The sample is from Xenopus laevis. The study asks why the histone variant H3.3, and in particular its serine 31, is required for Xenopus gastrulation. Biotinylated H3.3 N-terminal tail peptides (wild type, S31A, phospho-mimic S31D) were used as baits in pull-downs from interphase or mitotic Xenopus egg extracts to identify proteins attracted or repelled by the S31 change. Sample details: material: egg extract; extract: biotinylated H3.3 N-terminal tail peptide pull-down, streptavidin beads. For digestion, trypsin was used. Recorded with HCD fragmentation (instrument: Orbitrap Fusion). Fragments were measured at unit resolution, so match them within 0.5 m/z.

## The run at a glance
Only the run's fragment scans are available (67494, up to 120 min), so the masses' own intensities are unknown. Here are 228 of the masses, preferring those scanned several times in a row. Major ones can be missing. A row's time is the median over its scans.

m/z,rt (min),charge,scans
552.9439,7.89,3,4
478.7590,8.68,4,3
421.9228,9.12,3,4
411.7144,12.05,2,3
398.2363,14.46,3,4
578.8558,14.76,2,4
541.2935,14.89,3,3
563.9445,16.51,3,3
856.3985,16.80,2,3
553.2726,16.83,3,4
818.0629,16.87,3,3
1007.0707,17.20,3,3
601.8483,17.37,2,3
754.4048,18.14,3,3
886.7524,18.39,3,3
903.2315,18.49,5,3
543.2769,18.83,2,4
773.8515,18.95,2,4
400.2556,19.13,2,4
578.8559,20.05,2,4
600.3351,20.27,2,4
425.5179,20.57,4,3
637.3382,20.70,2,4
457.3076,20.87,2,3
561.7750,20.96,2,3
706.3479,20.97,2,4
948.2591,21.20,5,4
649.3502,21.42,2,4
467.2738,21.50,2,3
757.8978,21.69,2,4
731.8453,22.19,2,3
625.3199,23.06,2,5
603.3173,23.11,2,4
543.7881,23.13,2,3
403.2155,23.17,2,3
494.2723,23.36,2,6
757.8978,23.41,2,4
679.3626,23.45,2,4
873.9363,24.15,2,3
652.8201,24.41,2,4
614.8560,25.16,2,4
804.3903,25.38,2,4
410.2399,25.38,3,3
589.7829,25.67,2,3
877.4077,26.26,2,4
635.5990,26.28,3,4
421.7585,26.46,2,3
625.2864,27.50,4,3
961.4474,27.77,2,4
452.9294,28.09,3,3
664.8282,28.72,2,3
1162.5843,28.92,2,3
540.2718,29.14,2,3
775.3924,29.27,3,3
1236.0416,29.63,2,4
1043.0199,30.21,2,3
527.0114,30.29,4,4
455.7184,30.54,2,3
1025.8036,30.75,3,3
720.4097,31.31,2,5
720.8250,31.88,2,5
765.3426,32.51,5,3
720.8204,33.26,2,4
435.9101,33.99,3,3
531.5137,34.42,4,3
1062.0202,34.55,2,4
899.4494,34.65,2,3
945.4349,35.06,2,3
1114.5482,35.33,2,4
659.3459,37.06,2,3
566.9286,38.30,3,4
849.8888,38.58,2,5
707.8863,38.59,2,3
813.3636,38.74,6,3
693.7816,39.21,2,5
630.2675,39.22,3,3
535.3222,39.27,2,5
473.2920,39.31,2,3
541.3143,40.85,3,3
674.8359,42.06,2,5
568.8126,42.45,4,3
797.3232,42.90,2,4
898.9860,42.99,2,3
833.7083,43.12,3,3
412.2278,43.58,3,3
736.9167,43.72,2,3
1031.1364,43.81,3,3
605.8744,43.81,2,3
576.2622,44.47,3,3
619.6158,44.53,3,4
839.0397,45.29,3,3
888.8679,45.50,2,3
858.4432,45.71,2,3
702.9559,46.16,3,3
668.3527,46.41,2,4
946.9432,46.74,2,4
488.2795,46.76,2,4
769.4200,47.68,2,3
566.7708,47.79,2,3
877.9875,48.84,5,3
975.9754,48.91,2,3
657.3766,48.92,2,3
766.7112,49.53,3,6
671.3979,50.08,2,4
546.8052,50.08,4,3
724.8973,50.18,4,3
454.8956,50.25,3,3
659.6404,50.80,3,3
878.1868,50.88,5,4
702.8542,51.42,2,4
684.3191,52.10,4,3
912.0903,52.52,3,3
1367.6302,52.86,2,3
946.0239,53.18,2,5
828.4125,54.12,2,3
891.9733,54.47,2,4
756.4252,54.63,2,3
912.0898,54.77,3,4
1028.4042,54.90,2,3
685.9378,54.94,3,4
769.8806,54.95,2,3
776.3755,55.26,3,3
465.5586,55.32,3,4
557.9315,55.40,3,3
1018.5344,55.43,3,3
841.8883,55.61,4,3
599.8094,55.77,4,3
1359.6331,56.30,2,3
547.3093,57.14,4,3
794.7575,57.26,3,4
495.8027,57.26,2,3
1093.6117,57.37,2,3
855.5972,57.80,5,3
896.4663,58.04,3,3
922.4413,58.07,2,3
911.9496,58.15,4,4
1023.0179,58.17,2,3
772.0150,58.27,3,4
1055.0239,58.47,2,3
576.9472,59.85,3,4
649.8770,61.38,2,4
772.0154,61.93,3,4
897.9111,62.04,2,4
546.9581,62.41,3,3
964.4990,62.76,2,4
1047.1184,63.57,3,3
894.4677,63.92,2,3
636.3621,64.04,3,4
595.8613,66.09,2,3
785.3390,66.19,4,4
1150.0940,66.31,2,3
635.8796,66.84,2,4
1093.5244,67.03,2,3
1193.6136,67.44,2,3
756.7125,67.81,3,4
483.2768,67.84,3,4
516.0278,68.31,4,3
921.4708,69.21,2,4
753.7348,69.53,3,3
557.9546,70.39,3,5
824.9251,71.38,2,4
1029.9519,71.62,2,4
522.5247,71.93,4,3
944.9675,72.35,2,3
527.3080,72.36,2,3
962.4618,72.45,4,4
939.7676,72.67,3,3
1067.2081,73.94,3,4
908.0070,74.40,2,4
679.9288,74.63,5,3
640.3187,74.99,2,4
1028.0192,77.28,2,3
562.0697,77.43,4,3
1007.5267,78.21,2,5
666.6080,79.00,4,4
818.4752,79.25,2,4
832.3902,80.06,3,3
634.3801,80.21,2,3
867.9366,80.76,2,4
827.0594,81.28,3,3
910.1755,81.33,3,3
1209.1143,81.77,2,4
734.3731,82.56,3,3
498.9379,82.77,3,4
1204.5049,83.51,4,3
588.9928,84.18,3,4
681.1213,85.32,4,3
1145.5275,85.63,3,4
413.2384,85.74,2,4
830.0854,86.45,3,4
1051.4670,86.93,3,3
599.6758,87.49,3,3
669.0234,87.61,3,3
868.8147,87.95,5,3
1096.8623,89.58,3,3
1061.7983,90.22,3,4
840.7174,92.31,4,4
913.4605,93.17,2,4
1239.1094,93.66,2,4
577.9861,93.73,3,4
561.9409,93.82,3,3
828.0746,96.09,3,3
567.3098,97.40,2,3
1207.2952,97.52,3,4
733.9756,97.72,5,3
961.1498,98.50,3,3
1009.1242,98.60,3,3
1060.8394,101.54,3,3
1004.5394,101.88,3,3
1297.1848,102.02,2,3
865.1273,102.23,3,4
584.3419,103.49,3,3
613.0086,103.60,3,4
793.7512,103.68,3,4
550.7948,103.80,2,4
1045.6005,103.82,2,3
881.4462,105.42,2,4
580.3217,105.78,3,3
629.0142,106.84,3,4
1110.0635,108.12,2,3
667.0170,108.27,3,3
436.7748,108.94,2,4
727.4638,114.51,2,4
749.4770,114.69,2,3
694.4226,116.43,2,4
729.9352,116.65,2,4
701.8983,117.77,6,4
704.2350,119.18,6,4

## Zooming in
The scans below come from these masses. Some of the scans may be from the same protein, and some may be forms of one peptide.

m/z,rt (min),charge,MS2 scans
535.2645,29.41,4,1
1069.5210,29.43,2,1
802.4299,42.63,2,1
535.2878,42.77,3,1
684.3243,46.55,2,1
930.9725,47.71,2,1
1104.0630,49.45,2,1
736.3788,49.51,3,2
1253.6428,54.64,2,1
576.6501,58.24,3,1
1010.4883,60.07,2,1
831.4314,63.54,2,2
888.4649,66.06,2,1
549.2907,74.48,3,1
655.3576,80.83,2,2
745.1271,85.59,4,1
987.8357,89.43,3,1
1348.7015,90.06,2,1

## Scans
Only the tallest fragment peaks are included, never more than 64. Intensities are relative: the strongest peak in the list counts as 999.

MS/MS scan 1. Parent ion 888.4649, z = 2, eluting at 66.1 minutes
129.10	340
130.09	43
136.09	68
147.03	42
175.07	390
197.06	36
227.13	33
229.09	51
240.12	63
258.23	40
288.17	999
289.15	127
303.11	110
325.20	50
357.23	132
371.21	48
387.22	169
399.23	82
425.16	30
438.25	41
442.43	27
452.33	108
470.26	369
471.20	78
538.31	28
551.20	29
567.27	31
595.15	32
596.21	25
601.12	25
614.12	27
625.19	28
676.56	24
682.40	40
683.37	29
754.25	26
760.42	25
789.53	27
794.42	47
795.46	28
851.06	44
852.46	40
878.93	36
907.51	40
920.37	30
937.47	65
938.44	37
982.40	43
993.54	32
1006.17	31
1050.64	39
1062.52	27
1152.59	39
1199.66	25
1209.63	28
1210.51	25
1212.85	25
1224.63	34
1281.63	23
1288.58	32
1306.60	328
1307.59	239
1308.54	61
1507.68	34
Annotated peaks: 288.17 is y2, 175.07 is y1, 470.26 is b4, 1306.60 is y12, 1307.59 is y12 iso1, 387.22 is y3, 357.23 is b3, 452.33 is b4-H2O, 471.20 is b4 iso1, 229.09 is b2, 794.42 is b8, 982.40 is y8, 907.51 is b9, 1152.59 is y10, 1288.58 is y12-H2O, 567.27 is b5, 795.46 is b8 iso1, 625.19 is y5, 1209.63 is y11, 538.31 is y4, 1210.51 is y11 iso1
Peptide candidates:
#1 VEKIPGGIIEDSC[Trioxidation]VLR (fairly confident)
Protein: T-complex protein 1 subunit gamma (cct3, P50143)

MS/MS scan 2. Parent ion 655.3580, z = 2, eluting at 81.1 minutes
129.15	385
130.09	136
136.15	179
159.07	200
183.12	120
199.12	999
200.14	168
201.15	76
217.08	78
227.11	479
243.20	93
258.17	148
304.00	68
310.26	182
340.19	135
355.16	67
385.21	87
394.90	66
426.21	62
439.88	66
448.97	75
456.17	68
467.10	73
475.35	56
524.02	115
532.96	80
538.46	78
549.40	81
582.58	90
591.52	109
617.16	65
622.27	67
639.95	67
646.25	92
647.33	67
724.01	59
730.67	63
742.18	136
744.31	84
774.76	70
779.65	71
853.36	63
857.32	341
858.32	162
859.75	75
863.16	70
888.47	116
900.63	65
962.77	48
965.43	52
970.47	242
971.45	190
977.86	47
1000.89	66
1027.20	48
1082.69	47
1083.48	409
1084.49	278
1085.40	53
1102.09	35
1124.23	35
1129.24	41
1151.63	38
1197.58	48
Annotated peaks: 199.12 is a2, 227.11 is b2, 1083.48 is y9, 129.15 is y1-H2O, 857.32 is y7, 1084.49 is y9 iso1, 970.47 is y8, 971.45 is y8 iso1, 310.26 is y2, 136.15 is imm(Y), 858.32 is y7 iso1, 742.18 is y6, 340.19 is b3, 646.25 is precursor-H2O^2, 622.27 is y5-NH3, 853.36 is b8-H2O
Peptide candidates:
#1 IILLDCSLEYK (confident)
Protein: T-complex protein 1 subunit gamma (cct3, P50143)

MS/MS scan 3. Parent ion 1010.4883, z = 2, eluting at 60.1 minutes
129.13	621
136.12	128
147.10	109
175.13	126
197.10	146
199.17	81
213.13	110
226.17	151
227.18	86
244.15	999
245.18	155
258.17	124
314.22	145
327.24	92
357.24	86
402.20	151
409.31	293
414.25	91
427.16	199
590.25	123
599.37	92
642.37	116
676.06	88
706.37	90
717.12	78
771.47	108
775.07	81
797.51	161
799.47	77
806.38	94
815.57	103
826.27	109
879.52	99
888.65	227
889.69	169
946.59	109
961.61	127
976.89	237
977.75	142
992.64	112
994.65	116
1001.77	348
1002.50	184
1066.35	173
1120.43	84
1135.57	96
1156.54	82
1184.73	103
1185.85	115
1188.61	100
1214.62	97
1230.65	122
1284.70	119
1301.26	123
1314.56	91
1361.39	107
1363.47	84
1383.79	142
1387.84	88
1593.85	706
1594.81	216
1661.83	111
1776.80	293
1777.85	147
Annotated peaks: 244.15 is y2, 129.13 is y1-H2O, 1001.77 is precursor-H2O^2, 1776.80 is b15, 1066.35 is y9, 226.17 is y2-H2O, 1777.85 is b15 iso1, 136.12 is imm(Y), 590.25 is y5, 1661.83 is b14, 147.10 is y1, 946.59 is y16^2, 1214.62 is b10, 806.38 is y7, 414.25 is b4, 1314.56 is y11, 706.37 is b6
Peptide candidates:
#1 KIGDEYFTFITDCKDPK (confident)
Protein: T-complex protein 1 subunit gamma (cct3, P50143)

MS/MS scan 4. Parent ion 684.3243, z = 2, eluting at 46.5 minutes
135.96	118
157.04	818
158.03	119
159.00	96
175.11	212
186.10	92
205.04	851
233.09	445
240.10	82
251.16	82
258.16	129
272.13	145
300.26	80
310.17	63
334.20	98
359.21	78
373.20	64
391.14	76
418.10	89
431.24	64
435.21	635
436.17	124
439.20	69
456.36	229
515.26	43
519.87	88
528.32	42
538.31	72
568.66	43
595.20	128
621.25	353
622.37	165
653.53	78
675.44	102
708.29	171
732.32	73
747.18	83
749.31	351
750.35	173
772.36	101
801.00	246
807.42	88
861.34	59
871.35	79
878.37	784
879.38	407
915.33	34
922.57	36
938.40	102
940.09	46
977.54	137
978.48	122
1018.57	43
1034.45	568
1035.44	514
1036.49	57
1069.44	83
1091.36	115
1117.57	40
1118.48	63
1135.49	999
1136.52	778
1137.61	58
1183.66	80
Annotated peaks: 1135.49 is y9, 205.04 is a2, 157.04 is y1-H2O, 878.37 is y6, 1136.52 is y9 iso1, 435.21 is y3, 1034.45 is y8, 233.09 is b2, 879.38 is y6 iso1, 621.25 is y4, 749.31 is y5, 175.11 is y1, 750.35 is y5 iso1, 622.37 is y4 iso1, 977.54 is y7, 436.17 is y3 iso1, 135.96 is imm(Y), 675.44 is precursor-H2O^2, 334.20 is b3, 159.00 is imm(W), 418.10 is y3-NH3, 747.18 is b7, 391.14 is b4, 732.32 is y5-NH3, 373.20 is b4-H2O, 1118.48 is y9-NH3, 861.34 is y6-NH3, 1117.57 is y9-H2O, 915.33 is b8-H2O
Peptide candidates:
#1 TMTGVEQWPYR (confident)
Protein: T-complex protein 1 subunit gamma (cct3, P50143)

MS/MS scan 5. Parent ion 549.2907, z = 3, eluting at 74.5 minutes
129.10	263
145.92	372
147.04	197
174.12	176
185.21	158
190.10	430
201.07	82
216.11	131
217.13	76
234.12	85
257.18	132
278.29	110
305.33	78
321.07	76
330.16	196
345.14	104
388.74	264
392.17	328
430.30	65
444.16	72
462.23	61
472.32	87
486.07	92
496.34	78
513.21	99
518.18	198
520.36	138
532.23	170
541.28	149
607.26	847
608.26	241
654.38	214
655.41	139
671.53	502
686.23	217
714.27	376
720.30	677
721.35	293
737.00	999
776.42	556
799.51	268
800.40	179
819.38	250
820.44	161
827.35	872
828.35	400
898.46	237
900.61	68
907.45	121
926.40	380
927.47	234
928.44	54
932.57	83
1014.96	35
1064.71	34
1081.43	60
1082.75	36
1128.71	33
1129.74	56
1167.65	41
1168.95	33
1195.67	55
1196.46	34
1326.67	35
Annotated peaks: 737.00 is y13^2, 827.35 is b7, 607.26 is y5, 720.30 is y6, 671.53 is y12^2, 828.35 is b7 iso1, 926.40 is b8, 714.27 is b6, 145.92 is a1, 392.17 is y3, 721.35 is y6 iso1, 129.10 is y1-H2O, 819.38 is y7, 608.26 is y5 iso1, 927.47 is b8 iso1, 518.18 is b4, 147.04 is y1, 174.12 is b1, 820.44 is y7 iso1, 520.36 is b9^2, 278.29 is y2, 932.57 is y8, 1128.71 is y10
Peptide candidates:
#1 [Acetyl]-MMGRPVLVLSQNMK (confident)
Protein: T-complex protein 1 subunit gamma (cct3, P50143)

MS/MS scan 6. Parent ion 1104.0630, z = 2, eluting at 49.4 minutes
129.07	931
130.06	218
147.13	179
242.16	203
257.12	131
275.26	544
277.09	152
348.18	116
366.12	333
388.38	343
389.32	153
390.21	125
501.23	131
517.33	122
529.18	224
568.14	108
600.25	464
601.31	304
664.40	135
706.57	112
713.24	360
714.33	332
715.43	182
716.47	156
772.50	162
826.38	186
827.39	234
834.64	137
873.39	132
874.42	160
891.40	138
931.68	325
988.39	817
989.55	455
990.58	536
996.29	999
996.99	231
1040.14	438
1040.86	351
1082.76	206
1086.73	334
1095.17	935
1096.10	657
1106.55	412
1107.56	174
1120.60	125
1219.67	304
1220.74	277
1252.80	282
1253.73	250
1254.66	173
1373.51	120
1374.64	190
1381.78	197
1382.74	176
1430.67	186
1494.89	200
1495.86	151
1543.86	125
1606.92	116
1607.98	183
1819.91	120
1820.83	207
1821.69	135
Annotated peaks: 996.29 is y18^2, 1095.17 is precursor-H2O^2, 129.07 is y1-H2O, 988.39 is b8, 275.26 is y2, 989.55 is b8 iso1, 388.38 is y3, 931.68 is y17^2, 1219.67 is y12, 1220.74 is y12 iso1, 1430.67 is b14, 147.13 is y1, 772.50 is b15^2, 834.64 is y7, 664.40 is y5, 873.39 is b7, 257.12 is y2-H2O, 1120.60 is y11, 1543.86 is b15, 517.33 is y4, 1819.91 is b17, 1373.51 is b13
Peptide candidates:
#1 TDELREEDVGTGAGLFEIKK (confident)
Protein: T-complex protein 1 subunit gamma (cct3, P50143)

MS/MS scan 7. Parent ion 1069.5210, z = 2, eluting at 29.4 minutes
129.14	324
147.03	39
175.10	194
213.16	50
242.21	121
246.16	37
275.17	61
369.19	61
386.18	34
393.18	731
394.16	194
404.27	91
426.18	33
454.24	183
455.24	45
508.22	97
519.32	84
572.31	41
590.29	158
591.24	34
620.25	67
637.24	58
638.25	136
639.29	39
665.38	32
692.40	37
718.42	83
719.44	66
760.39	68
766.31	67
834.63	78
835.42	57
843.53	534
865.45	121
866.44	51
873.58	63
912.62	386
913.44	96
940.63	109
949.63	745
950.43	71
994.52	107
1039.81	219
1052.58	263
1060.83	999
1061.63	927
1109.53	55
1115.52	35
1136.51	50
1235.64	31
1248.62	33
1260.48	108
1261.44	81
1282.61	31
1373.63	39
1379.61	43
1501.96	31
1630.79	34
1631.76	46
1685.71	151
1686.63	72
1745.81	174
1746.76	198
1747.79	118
Annotated peaks: 1060.83 is precursor-H2O^2, 393.18 is y3, 912.62 is y15^2, 1746.76 is b15 iso1, 175.10 is y1, 394.16 is y3 iso1, 1745.81 is b15, 508.22 is y4, 760.39 is b7, 766.31 is y6, 620.25 is y5-NH3, 637.24 is y5, 1136.51 is y9, 246.16 is y2, 1115.52 is b10, 1630.79 is b14, 1248.62 is y10-NH3, 1501.96 is b13
Peptide candidates:
#1 KGESQTEIEITREEDFAR (confident)
Protein: T-complex protein 1 subunit gamma (cct3, P50143)

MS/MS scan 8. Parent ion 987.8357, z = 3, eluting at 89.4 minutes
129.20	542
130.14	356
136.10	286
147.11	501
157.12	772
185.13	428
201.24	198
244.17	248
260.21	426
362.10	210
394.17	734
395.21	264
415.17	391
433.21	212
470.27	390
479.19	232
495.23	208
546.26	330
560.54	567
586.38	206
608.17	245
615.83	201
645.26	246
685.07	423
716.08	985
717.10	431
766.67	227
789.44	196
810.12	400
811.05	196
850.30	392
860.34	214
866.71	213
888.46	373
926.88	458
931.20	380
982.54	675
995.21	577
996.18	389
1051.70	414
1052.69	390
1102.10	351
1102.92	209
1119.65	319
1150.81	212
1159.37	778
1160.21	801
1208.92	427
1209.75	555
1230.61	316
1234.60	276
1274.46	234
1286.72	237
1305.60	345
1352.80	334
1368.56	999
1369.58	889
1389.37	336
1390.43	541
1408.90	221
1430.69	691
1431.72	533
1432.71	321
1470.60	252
Annotated peaks: 716.08 is b13^2, 1159.37 is y20^2, 157.12 is a2, 1430.69 is y12 or b13, 995.21 is y17^2, 560.54 is y9^2, 147.11 is y1, 185.13 is b2, 1208.92 is y21^2, 260.21 is y2, 1051.70 is y18^2, 810.12 is y14^2, 415.17 is b4, 931.20 is y16^2, 888.46 is y23^3, 1102.10 is y19^2, 1389.37 is y24^2, 546.26 is b5, 1119.65 is y9, 1230.61 is b11, 1234.60 is y10, 645.26 is b6, 1274.46 is y22^2, 766.67 is y13^2 or b14^2, 860.34 is b8, 866.71 is y15^2, 615.83 is b11^2, 789.44 is y6
Peptide candidates:
#1 ALDDMVNTLKEISTPVDTNDRELMLK (confident)
Protein: T-complex protein 1 subunit gamma (cct3, P50143)

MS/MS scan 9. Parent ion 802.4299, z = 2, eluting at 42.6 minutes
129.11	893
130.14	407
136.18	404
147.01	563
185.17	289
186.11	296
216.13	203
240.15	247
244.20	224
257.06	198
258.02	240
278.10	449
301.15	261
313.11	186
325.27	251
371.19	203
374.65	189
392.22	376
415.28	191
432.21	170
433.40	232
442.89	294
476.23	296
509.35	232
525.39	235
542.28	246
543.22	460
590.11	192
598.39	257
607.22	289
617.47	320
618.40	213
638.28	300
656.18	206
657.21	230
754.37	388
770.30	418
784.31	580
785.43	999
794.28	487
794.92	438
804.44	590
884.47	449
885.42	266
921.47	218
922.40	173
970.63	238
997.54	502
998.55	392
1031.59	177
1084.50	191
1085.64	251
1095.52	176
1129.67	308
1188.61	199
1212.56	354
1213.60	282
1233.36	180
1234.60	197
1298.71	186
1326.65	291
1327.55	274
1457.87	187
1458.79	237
Compared with scan 5, the neutral mass is about 42.01 Da lighter. Recurring here: that scan's y1, y2, y3 and y5. Moved by the same mass: that scan's b4 to 476.23, b7 to 785.43, b8 to 884.47.
Annotated peaks: 785.43 is b7, 129.11 is y1-H2O, 147.01 is y1, 997.54 is b9, 278.10 is y2, 884.47 is b8, 998.55 is b9 iso1, 392.22 is y3, 1212.56 is b11, 476.23 is b4, 442.89 is b8^2, 1326.65 is b12, 607.22 is y5, 1213.60 is b11 iso1, 1327.55 is b12 iso1, 885.42 is b8 iso1, 1084.50 is b10, 1298.71 is a12, 1031.59 is y9
Peptide candidates:
#1 MMGRPVLVLSQNMK (confident)
Protein: T-complex protein 1 subunit gamma (cct3, P50143)

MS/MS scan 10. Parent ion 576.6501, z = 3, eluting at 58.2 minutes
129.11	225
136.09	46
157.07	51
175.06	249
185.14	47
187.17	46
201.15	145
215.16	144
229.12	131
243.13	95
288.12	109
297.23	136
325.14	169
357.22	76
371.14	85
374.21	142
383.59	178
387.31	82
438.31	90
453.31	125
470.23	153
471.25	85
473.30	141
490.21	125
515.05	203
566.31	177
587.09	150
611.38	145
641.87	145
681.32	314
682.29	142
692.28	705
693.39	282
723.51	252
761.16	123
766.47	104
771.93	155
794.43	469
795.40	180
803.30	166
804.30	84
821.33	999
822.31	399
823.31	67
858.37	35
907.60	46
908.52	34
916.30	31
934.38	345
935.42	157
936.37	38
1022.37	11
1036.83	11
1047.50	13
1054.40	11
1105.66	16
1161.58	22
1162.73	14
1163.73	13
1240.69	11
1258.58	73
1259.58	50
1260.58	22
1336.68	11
Compared with scan 1, the neutral mass is about 47.99 Da lighter. The peaks in common include scan 1's b2, b3, b4, b8, b9, y1, y2 and y3. Moved by the same mass: scan 1's y4 to 490.21, y8 to 934.38, y11 to 1161.58, y12 to 1258.58.
Annotated peaks: 821.33 is y7, 692.28 is y6, 794.43 is b8, 822.31 is y7 iso1, 934.38 is y8, 681.32 is b7, 693.39 is y6 iso1, 175.06 is y1, 795.40 is b8 iso1, 803.30 is y7-H2O, 935.42 is y8 iso1, 470.23 is b4, 201.15 is a2, 682.29 is b7 iso1, 473.30 is y4-NH3, 229.12 is b2, 490.21 is y4, 453.31 is b4-NH3, 288.12 is y2, 387.31 is y3, 357.22 is b3, 1258.58 is y12, 157.07 is y1-H2O, 1259.58 is y12 iso1, 907.60 is b9, 908.52 is b9 iso1, 1161.58 is y11, 1162.73 is y11 iso1, 1047.50 is y9
Peptide candidates:
#1 VEKIPGGIIEDSCVLR (confident)
Protein: T-complex protein 1 subunit gamma (cct3, P50143)

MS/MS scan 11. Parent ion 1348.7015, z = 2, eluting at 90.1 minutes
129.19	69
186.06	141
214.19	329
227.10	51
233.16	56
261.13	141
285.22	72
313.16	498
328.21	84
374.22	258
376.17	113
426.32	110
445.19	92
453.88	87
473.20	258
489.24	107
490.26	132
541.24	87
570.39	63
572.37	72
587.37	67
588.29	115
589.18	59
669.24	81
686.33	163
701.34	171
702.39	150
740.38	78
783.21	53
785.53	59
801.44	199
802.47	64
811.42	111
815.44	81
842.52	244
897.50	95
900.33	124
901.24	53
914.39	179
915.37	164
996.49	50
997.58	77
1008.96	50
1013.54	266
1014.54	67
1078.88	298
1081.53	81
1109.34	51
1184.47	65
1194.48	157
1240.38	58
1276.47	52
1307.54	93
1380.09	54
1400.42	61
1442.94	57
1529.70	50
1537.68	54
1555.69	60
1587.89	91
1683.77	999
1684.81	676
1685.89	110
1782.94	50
Annotated peaks: 1683.77 is y17, 1684.81 is y17 iso1, 313.16 is b3, 214.19 is b2, 1078.88 is y21^2, 1013.54 is b9, 473.20 is y4-NH3, 842.52 is y17^2, 801.44 is b7, 914.39 is b8, 186.06 is a2, 490.26 is y4, 811.42 is y7, 426.32 is b4, 897.50 is b8-NH3, 541.24 is b5, 740.38 is y6, 997.58 is y9, 285.22 is a3, 129.19 is y1-H2O, 1014.54 is b9 iso1, 802.47 is b7 iso1, 1782.94 is y18, 1529.70 is y15, 996.49 is b9-NH3
Peptide candidates:
#1 NVVIDPYLVPGGGASEMSVAHILTEK (fairly confident)
Protein: T-complex protein 1 subunit gamma (cct3, P50143)

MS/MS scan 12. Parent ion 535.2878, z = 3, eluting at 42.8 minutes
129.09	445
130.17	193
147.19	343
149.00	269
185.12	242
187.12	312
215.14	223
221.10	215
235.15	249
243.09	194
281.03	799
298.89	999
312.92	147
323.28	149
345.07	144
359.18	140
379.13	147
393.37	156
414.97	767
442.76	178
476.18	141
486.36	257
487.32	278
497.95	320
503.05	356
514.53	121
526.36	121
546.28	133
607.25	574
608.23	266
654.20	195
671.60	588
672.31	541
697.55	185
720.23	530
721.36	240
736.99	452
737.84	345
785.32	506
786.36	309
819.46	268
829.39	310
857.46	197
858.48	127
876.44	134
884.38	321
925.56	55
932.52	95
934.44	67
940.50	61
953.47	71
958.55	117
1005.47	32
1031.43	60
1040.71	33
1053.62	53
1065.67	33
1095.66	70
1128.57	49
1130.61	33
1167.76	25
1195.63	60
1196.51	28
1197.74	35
Same neutral mass as scan 9, at another charge and at about the same time. The peaks in common include that scan's b4, b7, b8, b8^2, y1, y5 and y9.
Annotated peaks: 671.60 is y12^2, 607.25 is y5, 672.31 is b6, 720.23 is y6, 785.32 is b7, 736.99 is y13^2, 129.09 is y1-H2O, 147.19 is y1, 884.38 is b8, 786.36 is b7 iso1, 819.46 is y7, 608.23 is y5 iso1, 235.15 is a2, 721.36 is y6 iso1, 654.20 is b6-H2O, 442.76 is b8^2, 393.37 is b7^2, 476.18 is b4, 932.52 is y8, 1031.43 is y9, 1195.63 is b11-NH3, 1128.57 is y10, 1196.51 is b11-NH3 iso1
Peptide candidates:
#1 MMGRPVLVLSQNMK (confident)
Protein: T-complex protein 1 subunit gamma (cct3, P50143)

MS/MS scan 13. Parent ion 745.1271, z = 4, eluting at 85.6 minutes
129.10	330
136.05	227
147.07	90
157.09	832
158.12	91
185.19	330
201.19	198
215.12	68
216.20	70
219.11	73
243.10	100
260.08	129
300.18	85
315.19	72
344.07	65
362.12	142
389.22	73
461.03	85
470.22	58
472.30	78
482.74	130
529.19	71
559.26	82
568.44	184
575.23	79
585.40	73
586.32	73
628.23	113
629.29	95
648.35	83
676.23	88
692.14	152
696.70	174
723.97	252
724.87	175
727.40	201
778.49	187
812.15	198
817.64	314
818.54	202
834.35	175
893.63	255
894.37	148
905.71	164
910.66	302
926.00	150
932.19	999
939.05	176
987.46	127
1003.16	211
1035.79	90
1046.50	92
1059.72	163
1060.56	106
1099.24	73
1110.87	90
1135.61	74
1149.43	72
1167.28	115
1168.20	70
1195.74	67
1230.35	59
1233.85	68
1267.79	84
Relative to scan 8, this peptide measures about 15.99 Da heavier. Shared peaks include that scan's b2, y1 and y2. Moved by the same mass, divided by the ion's charge: scan 8's y9 to 1135.61, y9^2 to 568.44, y14^2 to 817.64, y16^2 to 939.05, y17^2 to 1003.16.
Annotated peaks: 932.19 is y24^3, 157.09 is a2, 185.19 is b2, 129.10 is y1-H2O, 817.64 is y14^2, 893.63 is y23^3, 723.97 is y12^2, 1003.16 is y17^2, 778.49 is y20^3, 568.44 is y9^2, 939.05 is y16^2, 1059.72 is y18^2, 260.08 is y2, 1167.28 is y20^2, 243.10 is y2-NH3, 147.07 is y1, 461.03 is y7^2, 300.18 is b3, 1135.61 is y9, 389.22 is y3-H2O
Peptide candidates:
#1 ALDDMVNTLKEISTPVDTNDRELM[Oxidation]LK (confident)
Protein: T-complex protein 1 subunit gamma (cct3, P50143)

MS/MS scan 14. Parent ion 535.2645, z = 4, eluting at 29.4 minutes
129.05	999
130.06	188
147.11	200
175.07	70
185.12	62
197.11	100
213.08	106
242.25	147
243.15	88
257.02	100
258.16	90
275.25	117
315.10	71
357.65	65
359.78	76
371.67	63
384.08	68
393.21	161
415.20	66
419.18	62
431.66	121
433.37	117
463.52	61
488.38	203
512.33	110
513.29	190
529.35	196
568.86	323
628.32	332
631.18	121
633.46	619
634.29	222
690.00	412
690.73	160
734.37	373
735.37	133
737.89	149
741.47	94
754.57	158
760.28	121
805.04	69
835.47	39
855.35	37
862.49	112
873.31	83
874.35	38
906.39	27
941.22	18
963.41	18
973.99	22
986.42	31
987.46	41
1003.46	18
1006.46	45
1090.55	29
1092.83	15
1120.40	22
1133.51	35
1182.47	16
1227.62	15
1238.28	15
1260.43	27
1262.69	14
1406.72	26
The same neutral mass as scan 7, in a different charge state and at about the same time. Shared peaks include that scan's b7, y1 and y3.
Annotated peaks: 633.46 is y10^2, 690.00 is y11^2, 568.86 is y9^2, 513.29 is b5-NH3, 393.21 is y3, 754.57 is y12^2, 631.18 is b6, 760.28 is b7, 512.33 is y8^2 or b5-H2O, 197.11 is y3^2, 873.31 is b8 or b15^2, 315.10 is b3, 175.07 is y1, 805.04 is y13^2, 1006.46 is y8-NH3, 855.35 is b8-H2O
Peptide candidates:
#1 KGESQTEIEITREEDFAR (confident)
Protein: T-complex protein 1 subunit gamma (cct3, P50143)

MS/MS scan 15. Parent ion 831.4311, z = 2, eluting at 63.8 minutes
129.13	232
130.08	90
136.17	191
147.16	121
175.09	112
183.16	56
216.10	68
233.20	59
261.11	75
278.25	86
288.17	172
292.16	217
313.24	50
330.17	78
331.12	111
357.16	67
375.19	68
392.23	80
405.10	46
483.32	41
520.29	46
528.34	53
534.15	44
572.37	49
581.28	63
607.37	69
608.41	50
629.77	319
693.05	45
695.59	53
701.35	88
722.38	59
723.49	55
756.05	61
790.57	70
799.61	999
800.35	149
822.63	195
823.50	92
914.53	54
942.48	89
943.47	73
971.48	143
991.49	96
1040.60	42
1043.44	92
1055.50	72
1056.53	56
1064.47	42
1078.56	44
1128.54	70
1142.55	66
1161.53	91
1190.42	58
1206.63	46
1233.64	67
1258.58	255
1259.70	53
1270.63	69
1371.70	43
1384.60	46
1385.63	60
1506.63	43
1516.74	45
Relative to scan 5, this peptide measures about 16.00 Da heavier. Shared peaks include scan 5's y1, y2, y3, y5 and y10. Shifted by that mass: scan 5's b4 to 534.15, b8 to 942.48.
Annotated peaks: 129.13 is y1-H2O, 822.63 is precursor-H2O^2, 147.16 is y1, 942.48 is b8, 278.25 is y2, 392.23 is y3, 261.11 is y2-NH3, 1055.50 is b9, 1128.54 is y10, 607.37 is y5, 1270.63 is b11, 375.19 is y3-NH3, 1142.55 is b10, 1056.53 is b9 iso1, 1384.60 is b12, 520.29 is y4, 534.15 is b4
Peptide candidates:
#1 [Acetyl]-MM[Oxidation]GRPVLVLSQNMK (leaning)
#2 [Acetyl]-M[Oxidation]MGRPVLVLSQNMK (doubtful)
The fragments leave the site open.
Protein: T-complex protein 1 subunit gamma (cct3, P50143)

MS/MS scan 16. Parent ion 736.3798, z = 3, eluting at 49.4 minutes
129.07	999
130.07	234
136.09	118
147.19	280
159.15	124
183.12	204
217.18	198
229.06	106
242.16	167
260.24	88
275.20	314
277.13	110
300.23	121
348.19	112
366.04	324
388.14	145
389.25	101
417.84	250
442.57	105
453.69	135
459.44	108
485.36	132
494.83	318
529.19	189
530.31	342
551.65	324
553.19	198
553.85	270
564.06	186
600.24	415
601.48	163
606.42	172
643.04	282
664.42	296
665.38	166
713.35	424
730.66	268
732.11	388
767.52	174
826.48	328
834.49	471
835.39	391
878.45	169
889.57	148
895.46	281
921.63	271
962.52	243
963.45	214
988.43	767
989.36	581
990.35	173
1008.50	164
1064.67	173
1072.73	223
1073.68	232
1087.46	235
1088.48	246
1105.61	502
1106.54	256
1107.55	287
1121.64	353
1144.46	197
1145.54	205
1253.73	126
The same neutral mass as scan 6, in a different charge state and at about the same time. Recurring here: that scan's b8, y1, y2, y5 and y7.
Annotated peaks: 129.07 is y1-H2O, 988.43 is b8, 989.36 is b8 iso1, 834.49 is y7, 732.11 is y14^2, 494.83 is b8^2, 275.20 is y2, 664.42 is y5, 643.04 is b12-H2O^2, 147.19 is y1, 730.66 is precursor-H2O^3, 417.84 is y7^2, 962.52 is y9, 1087.46 is b9, 217.18 is b2, 1144.46 is b10, 665.38 is y5 iso1
Peptide candidates:
#1 TDELREEDVGTGAGLFEIKK (confident)
Protein: T-complex protein 1 subunit gamma (cct3, P50143)

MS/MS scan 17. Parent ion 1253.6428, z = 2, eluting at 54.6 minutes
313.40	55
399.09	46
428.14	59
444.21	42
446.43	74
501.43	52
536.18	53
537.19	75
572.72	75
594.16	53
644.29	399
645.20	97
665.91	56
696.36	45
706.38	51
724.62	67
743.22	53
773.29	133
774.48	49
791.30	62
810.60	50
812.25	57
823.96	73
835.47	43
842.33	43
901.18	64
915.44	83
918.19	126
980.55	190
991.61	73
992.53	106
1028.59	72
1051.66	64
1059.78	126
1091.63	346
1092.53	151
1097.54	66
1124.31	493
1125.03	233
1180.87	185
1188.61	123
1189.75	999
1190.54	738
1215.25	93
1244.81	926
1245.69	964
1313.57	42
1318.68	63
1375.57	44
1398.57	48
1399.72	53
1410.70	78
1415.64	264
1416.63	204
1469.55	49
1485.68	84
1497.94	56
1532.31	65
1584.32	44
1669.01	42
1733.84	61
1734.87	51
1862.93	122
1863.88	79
Annotated peaks: 1244.81 is precursor-H2O^2, 1124.31 is b21^2, 644.29 is b6, 1091.63 is y11, 1415.64 is b12, 1416.63 is b12 iso1, 980.55 is y18-H2O^2, 1180.87 is b22^2, 1092.53 is y11 iso1, 773.29 is b7, 1059.78 is b20^2, 1188.61 is y12-H2O, 1862.93 is y17, 992.53 is y10, 645.20 is b6 iso1, 1863.88 is y17 iso1, 1318.68 is y13-NH3, 1733.84 is y16, 428.14 is b4, 536.18 is y4, 501.43 is a5, 706.38 is y6, 1734.87 is y16 iso1, 774.48 is b7 iso1, 1398.57 is b12-NH3
Peptide candidates:
#1 IASRTDELREEDVGTGAGLFEIK (confident)
Protein: T-complex protein 1 subunit gamma (cct3, P50143)

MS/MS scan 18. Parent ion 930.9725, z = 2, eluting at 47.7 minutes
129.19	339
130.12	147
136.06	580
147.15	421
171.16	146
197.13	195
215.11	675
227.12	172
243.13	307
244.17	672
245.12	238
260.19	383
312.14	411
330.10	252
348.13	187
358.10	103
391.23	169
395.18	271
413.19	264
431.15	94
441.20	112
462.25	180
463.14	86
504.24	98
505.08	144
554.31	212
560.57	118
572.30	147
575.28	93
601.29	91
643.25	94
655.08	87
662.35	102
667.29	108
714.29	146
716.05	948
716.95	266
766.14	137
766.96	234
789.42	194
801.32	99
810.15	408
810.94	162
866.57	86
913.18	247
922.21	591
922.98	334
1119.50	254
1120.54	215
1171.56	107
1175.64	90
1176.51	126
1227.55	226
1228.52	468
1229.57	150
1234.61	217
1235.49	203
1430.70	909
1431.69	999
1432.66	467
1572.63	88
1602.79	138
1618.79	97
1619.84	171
Compared with scan 8, the neutral mass is about 1100.55 Da lighter. The peaks in common include scan 8's y1, y2, y6, y9, y9^2, y10, y14^2 and y15^2.
Annotated peaks: 1431.69 is y12 iso1, 716.05 is y12^2, 1430.70 is y12, 215.11 is a2, 922.21 is precursor-H2O^2, 1228.52 is b11, 147.15 is y1, 312.14 is b3-H2O, 810.15 is y14^2, 260.19 is y2, 129.19 is y1-H2O, 243.13 is b2, 413.19 is b4-H2O, 1119.50 is y9, 330.10 is b3, 1234.61 is y10, 1120.54 is y9 iso1, 1235.49 is y10 iso1, 789.42 is y6, 391.23 is y3, 1229.57 is b11 iso1, 714.29 is a7, 560.57 is y9^2, 667.29 is y11^2, 504.24 is y4, 1618.79 is y14, 431.15 is b4, 866.57 is y15^2
Peptide candidates:
#1 EISTPVDTNDRELMLK (confident)
Protein: T-complex protein 1 subunit gamma (cct3, P50143)

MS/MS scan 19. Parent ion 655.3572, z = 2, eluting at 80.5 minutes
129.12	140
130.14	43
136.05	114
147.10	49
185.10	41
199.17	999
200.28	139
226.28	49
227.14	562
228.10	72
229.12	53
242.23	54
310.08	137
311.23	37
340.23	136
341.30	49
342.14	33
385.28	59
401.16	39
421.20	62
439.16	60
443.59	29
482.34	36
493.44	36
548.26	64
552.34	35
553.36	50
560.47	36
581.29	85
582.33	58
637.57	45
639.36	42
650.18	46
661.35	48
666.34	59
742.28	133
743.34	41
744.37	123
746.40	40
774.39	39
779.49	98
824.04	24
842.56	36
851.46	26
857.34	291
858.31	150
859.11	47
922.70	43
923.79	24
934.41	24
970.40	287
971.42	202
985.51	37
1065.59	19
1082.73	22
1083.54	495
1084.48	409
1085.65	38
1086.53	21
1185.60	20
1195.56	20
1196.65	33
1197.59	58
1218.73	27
Same precursor as scan 2. Recurring here: scan 2's b2, b3, y2, y6, y7, y8 and y9.
Annotated peaks: 199.17 is a2, 227.14 is b2, 1083.54 is y9, 1084.48 is y9 iso1, 857.34 is y7, 970.40 is y8, 971.42 is y8 iso1, 858.31 is y7 iso1, 129.12 is y1-H2O, 310.08 is y2, 340.23 is b3, 742.28 is y6, 136.05 is imm(Y), 421.20 is y3-H2O, 439.16 is y3, 147.10 is y1, 639.36 is y5, 743.34 is y6 iso1, 552.34 is y4, 1196.65 is y10, 1065.59 is y9-H2O
Peptide candidates:
#1 IILLDCSLEYK (confident)
Protein: T-complex protein 1 subunit gamma (cct3, P50143)

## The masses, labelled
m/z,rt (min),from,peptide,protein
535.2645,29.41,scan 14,KGESQTEIEITREEDFAR,cct3
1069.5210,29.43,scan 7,KGESQTEIEITREEDFAR,cct3
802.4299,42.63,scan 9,MMGRPVLVLSQNMK,cct3
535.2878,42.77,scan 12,MMGRPVLVLSQNMK,cct3
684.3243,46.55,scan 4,TMTGVEQWPYR,cct3
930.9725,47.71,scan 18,EISTPVDTNDRELMLK,cct3
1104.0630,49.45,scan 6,TDELREEDVGTGAGLFEIKK,cct3
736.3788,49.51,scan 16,TDELREEDVGTGAGLFEIKK,cct3
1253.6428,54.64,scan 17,IASRTDELREEDVGTGAGLFEIK,cct3
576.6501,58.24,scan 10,VEKIPGGIIEDSCVLR,cct3
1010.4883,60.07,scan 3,KIGDEYFTFITDCKDPK,cct3
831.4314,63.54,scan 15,[Acetyl]-MM[Oxidation]GRPVLVLSQNMK (site uncertain),cct3
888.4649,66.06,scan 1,VEKIPGGIIEDSC[Trioxidation]VLR,cct3
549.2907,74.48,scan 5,[Acetyl]-MMGRPVLVLSQNMK,cct3
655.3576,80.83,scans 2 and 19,IILLDCSLEYK,cct3
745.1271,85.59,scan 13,ALDDMVNTLKEISTPVDTNDRELM[Oxidation]LK,cct3
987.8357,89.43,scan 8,ALDDMVNTLKEISTPVDTNDRELMLK,cct3
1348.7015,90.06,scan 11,NVVIDPYLVPGGGASEMSVAHILTEK,cct3

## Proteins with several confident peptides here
- Scans 1, 2, 3, 4, 5, 6, 7, 8, 9, 10, 11, 12, 13, 14, 15, 16, 17, 18 and 19: 11 peptides of T-complex protein 1 subunit gamma (cct3, P50143). These scans cover residues 1-14, 128-153, 200-215, 237-265, 330-369, 399-424 and 427-437 of its 547 residues.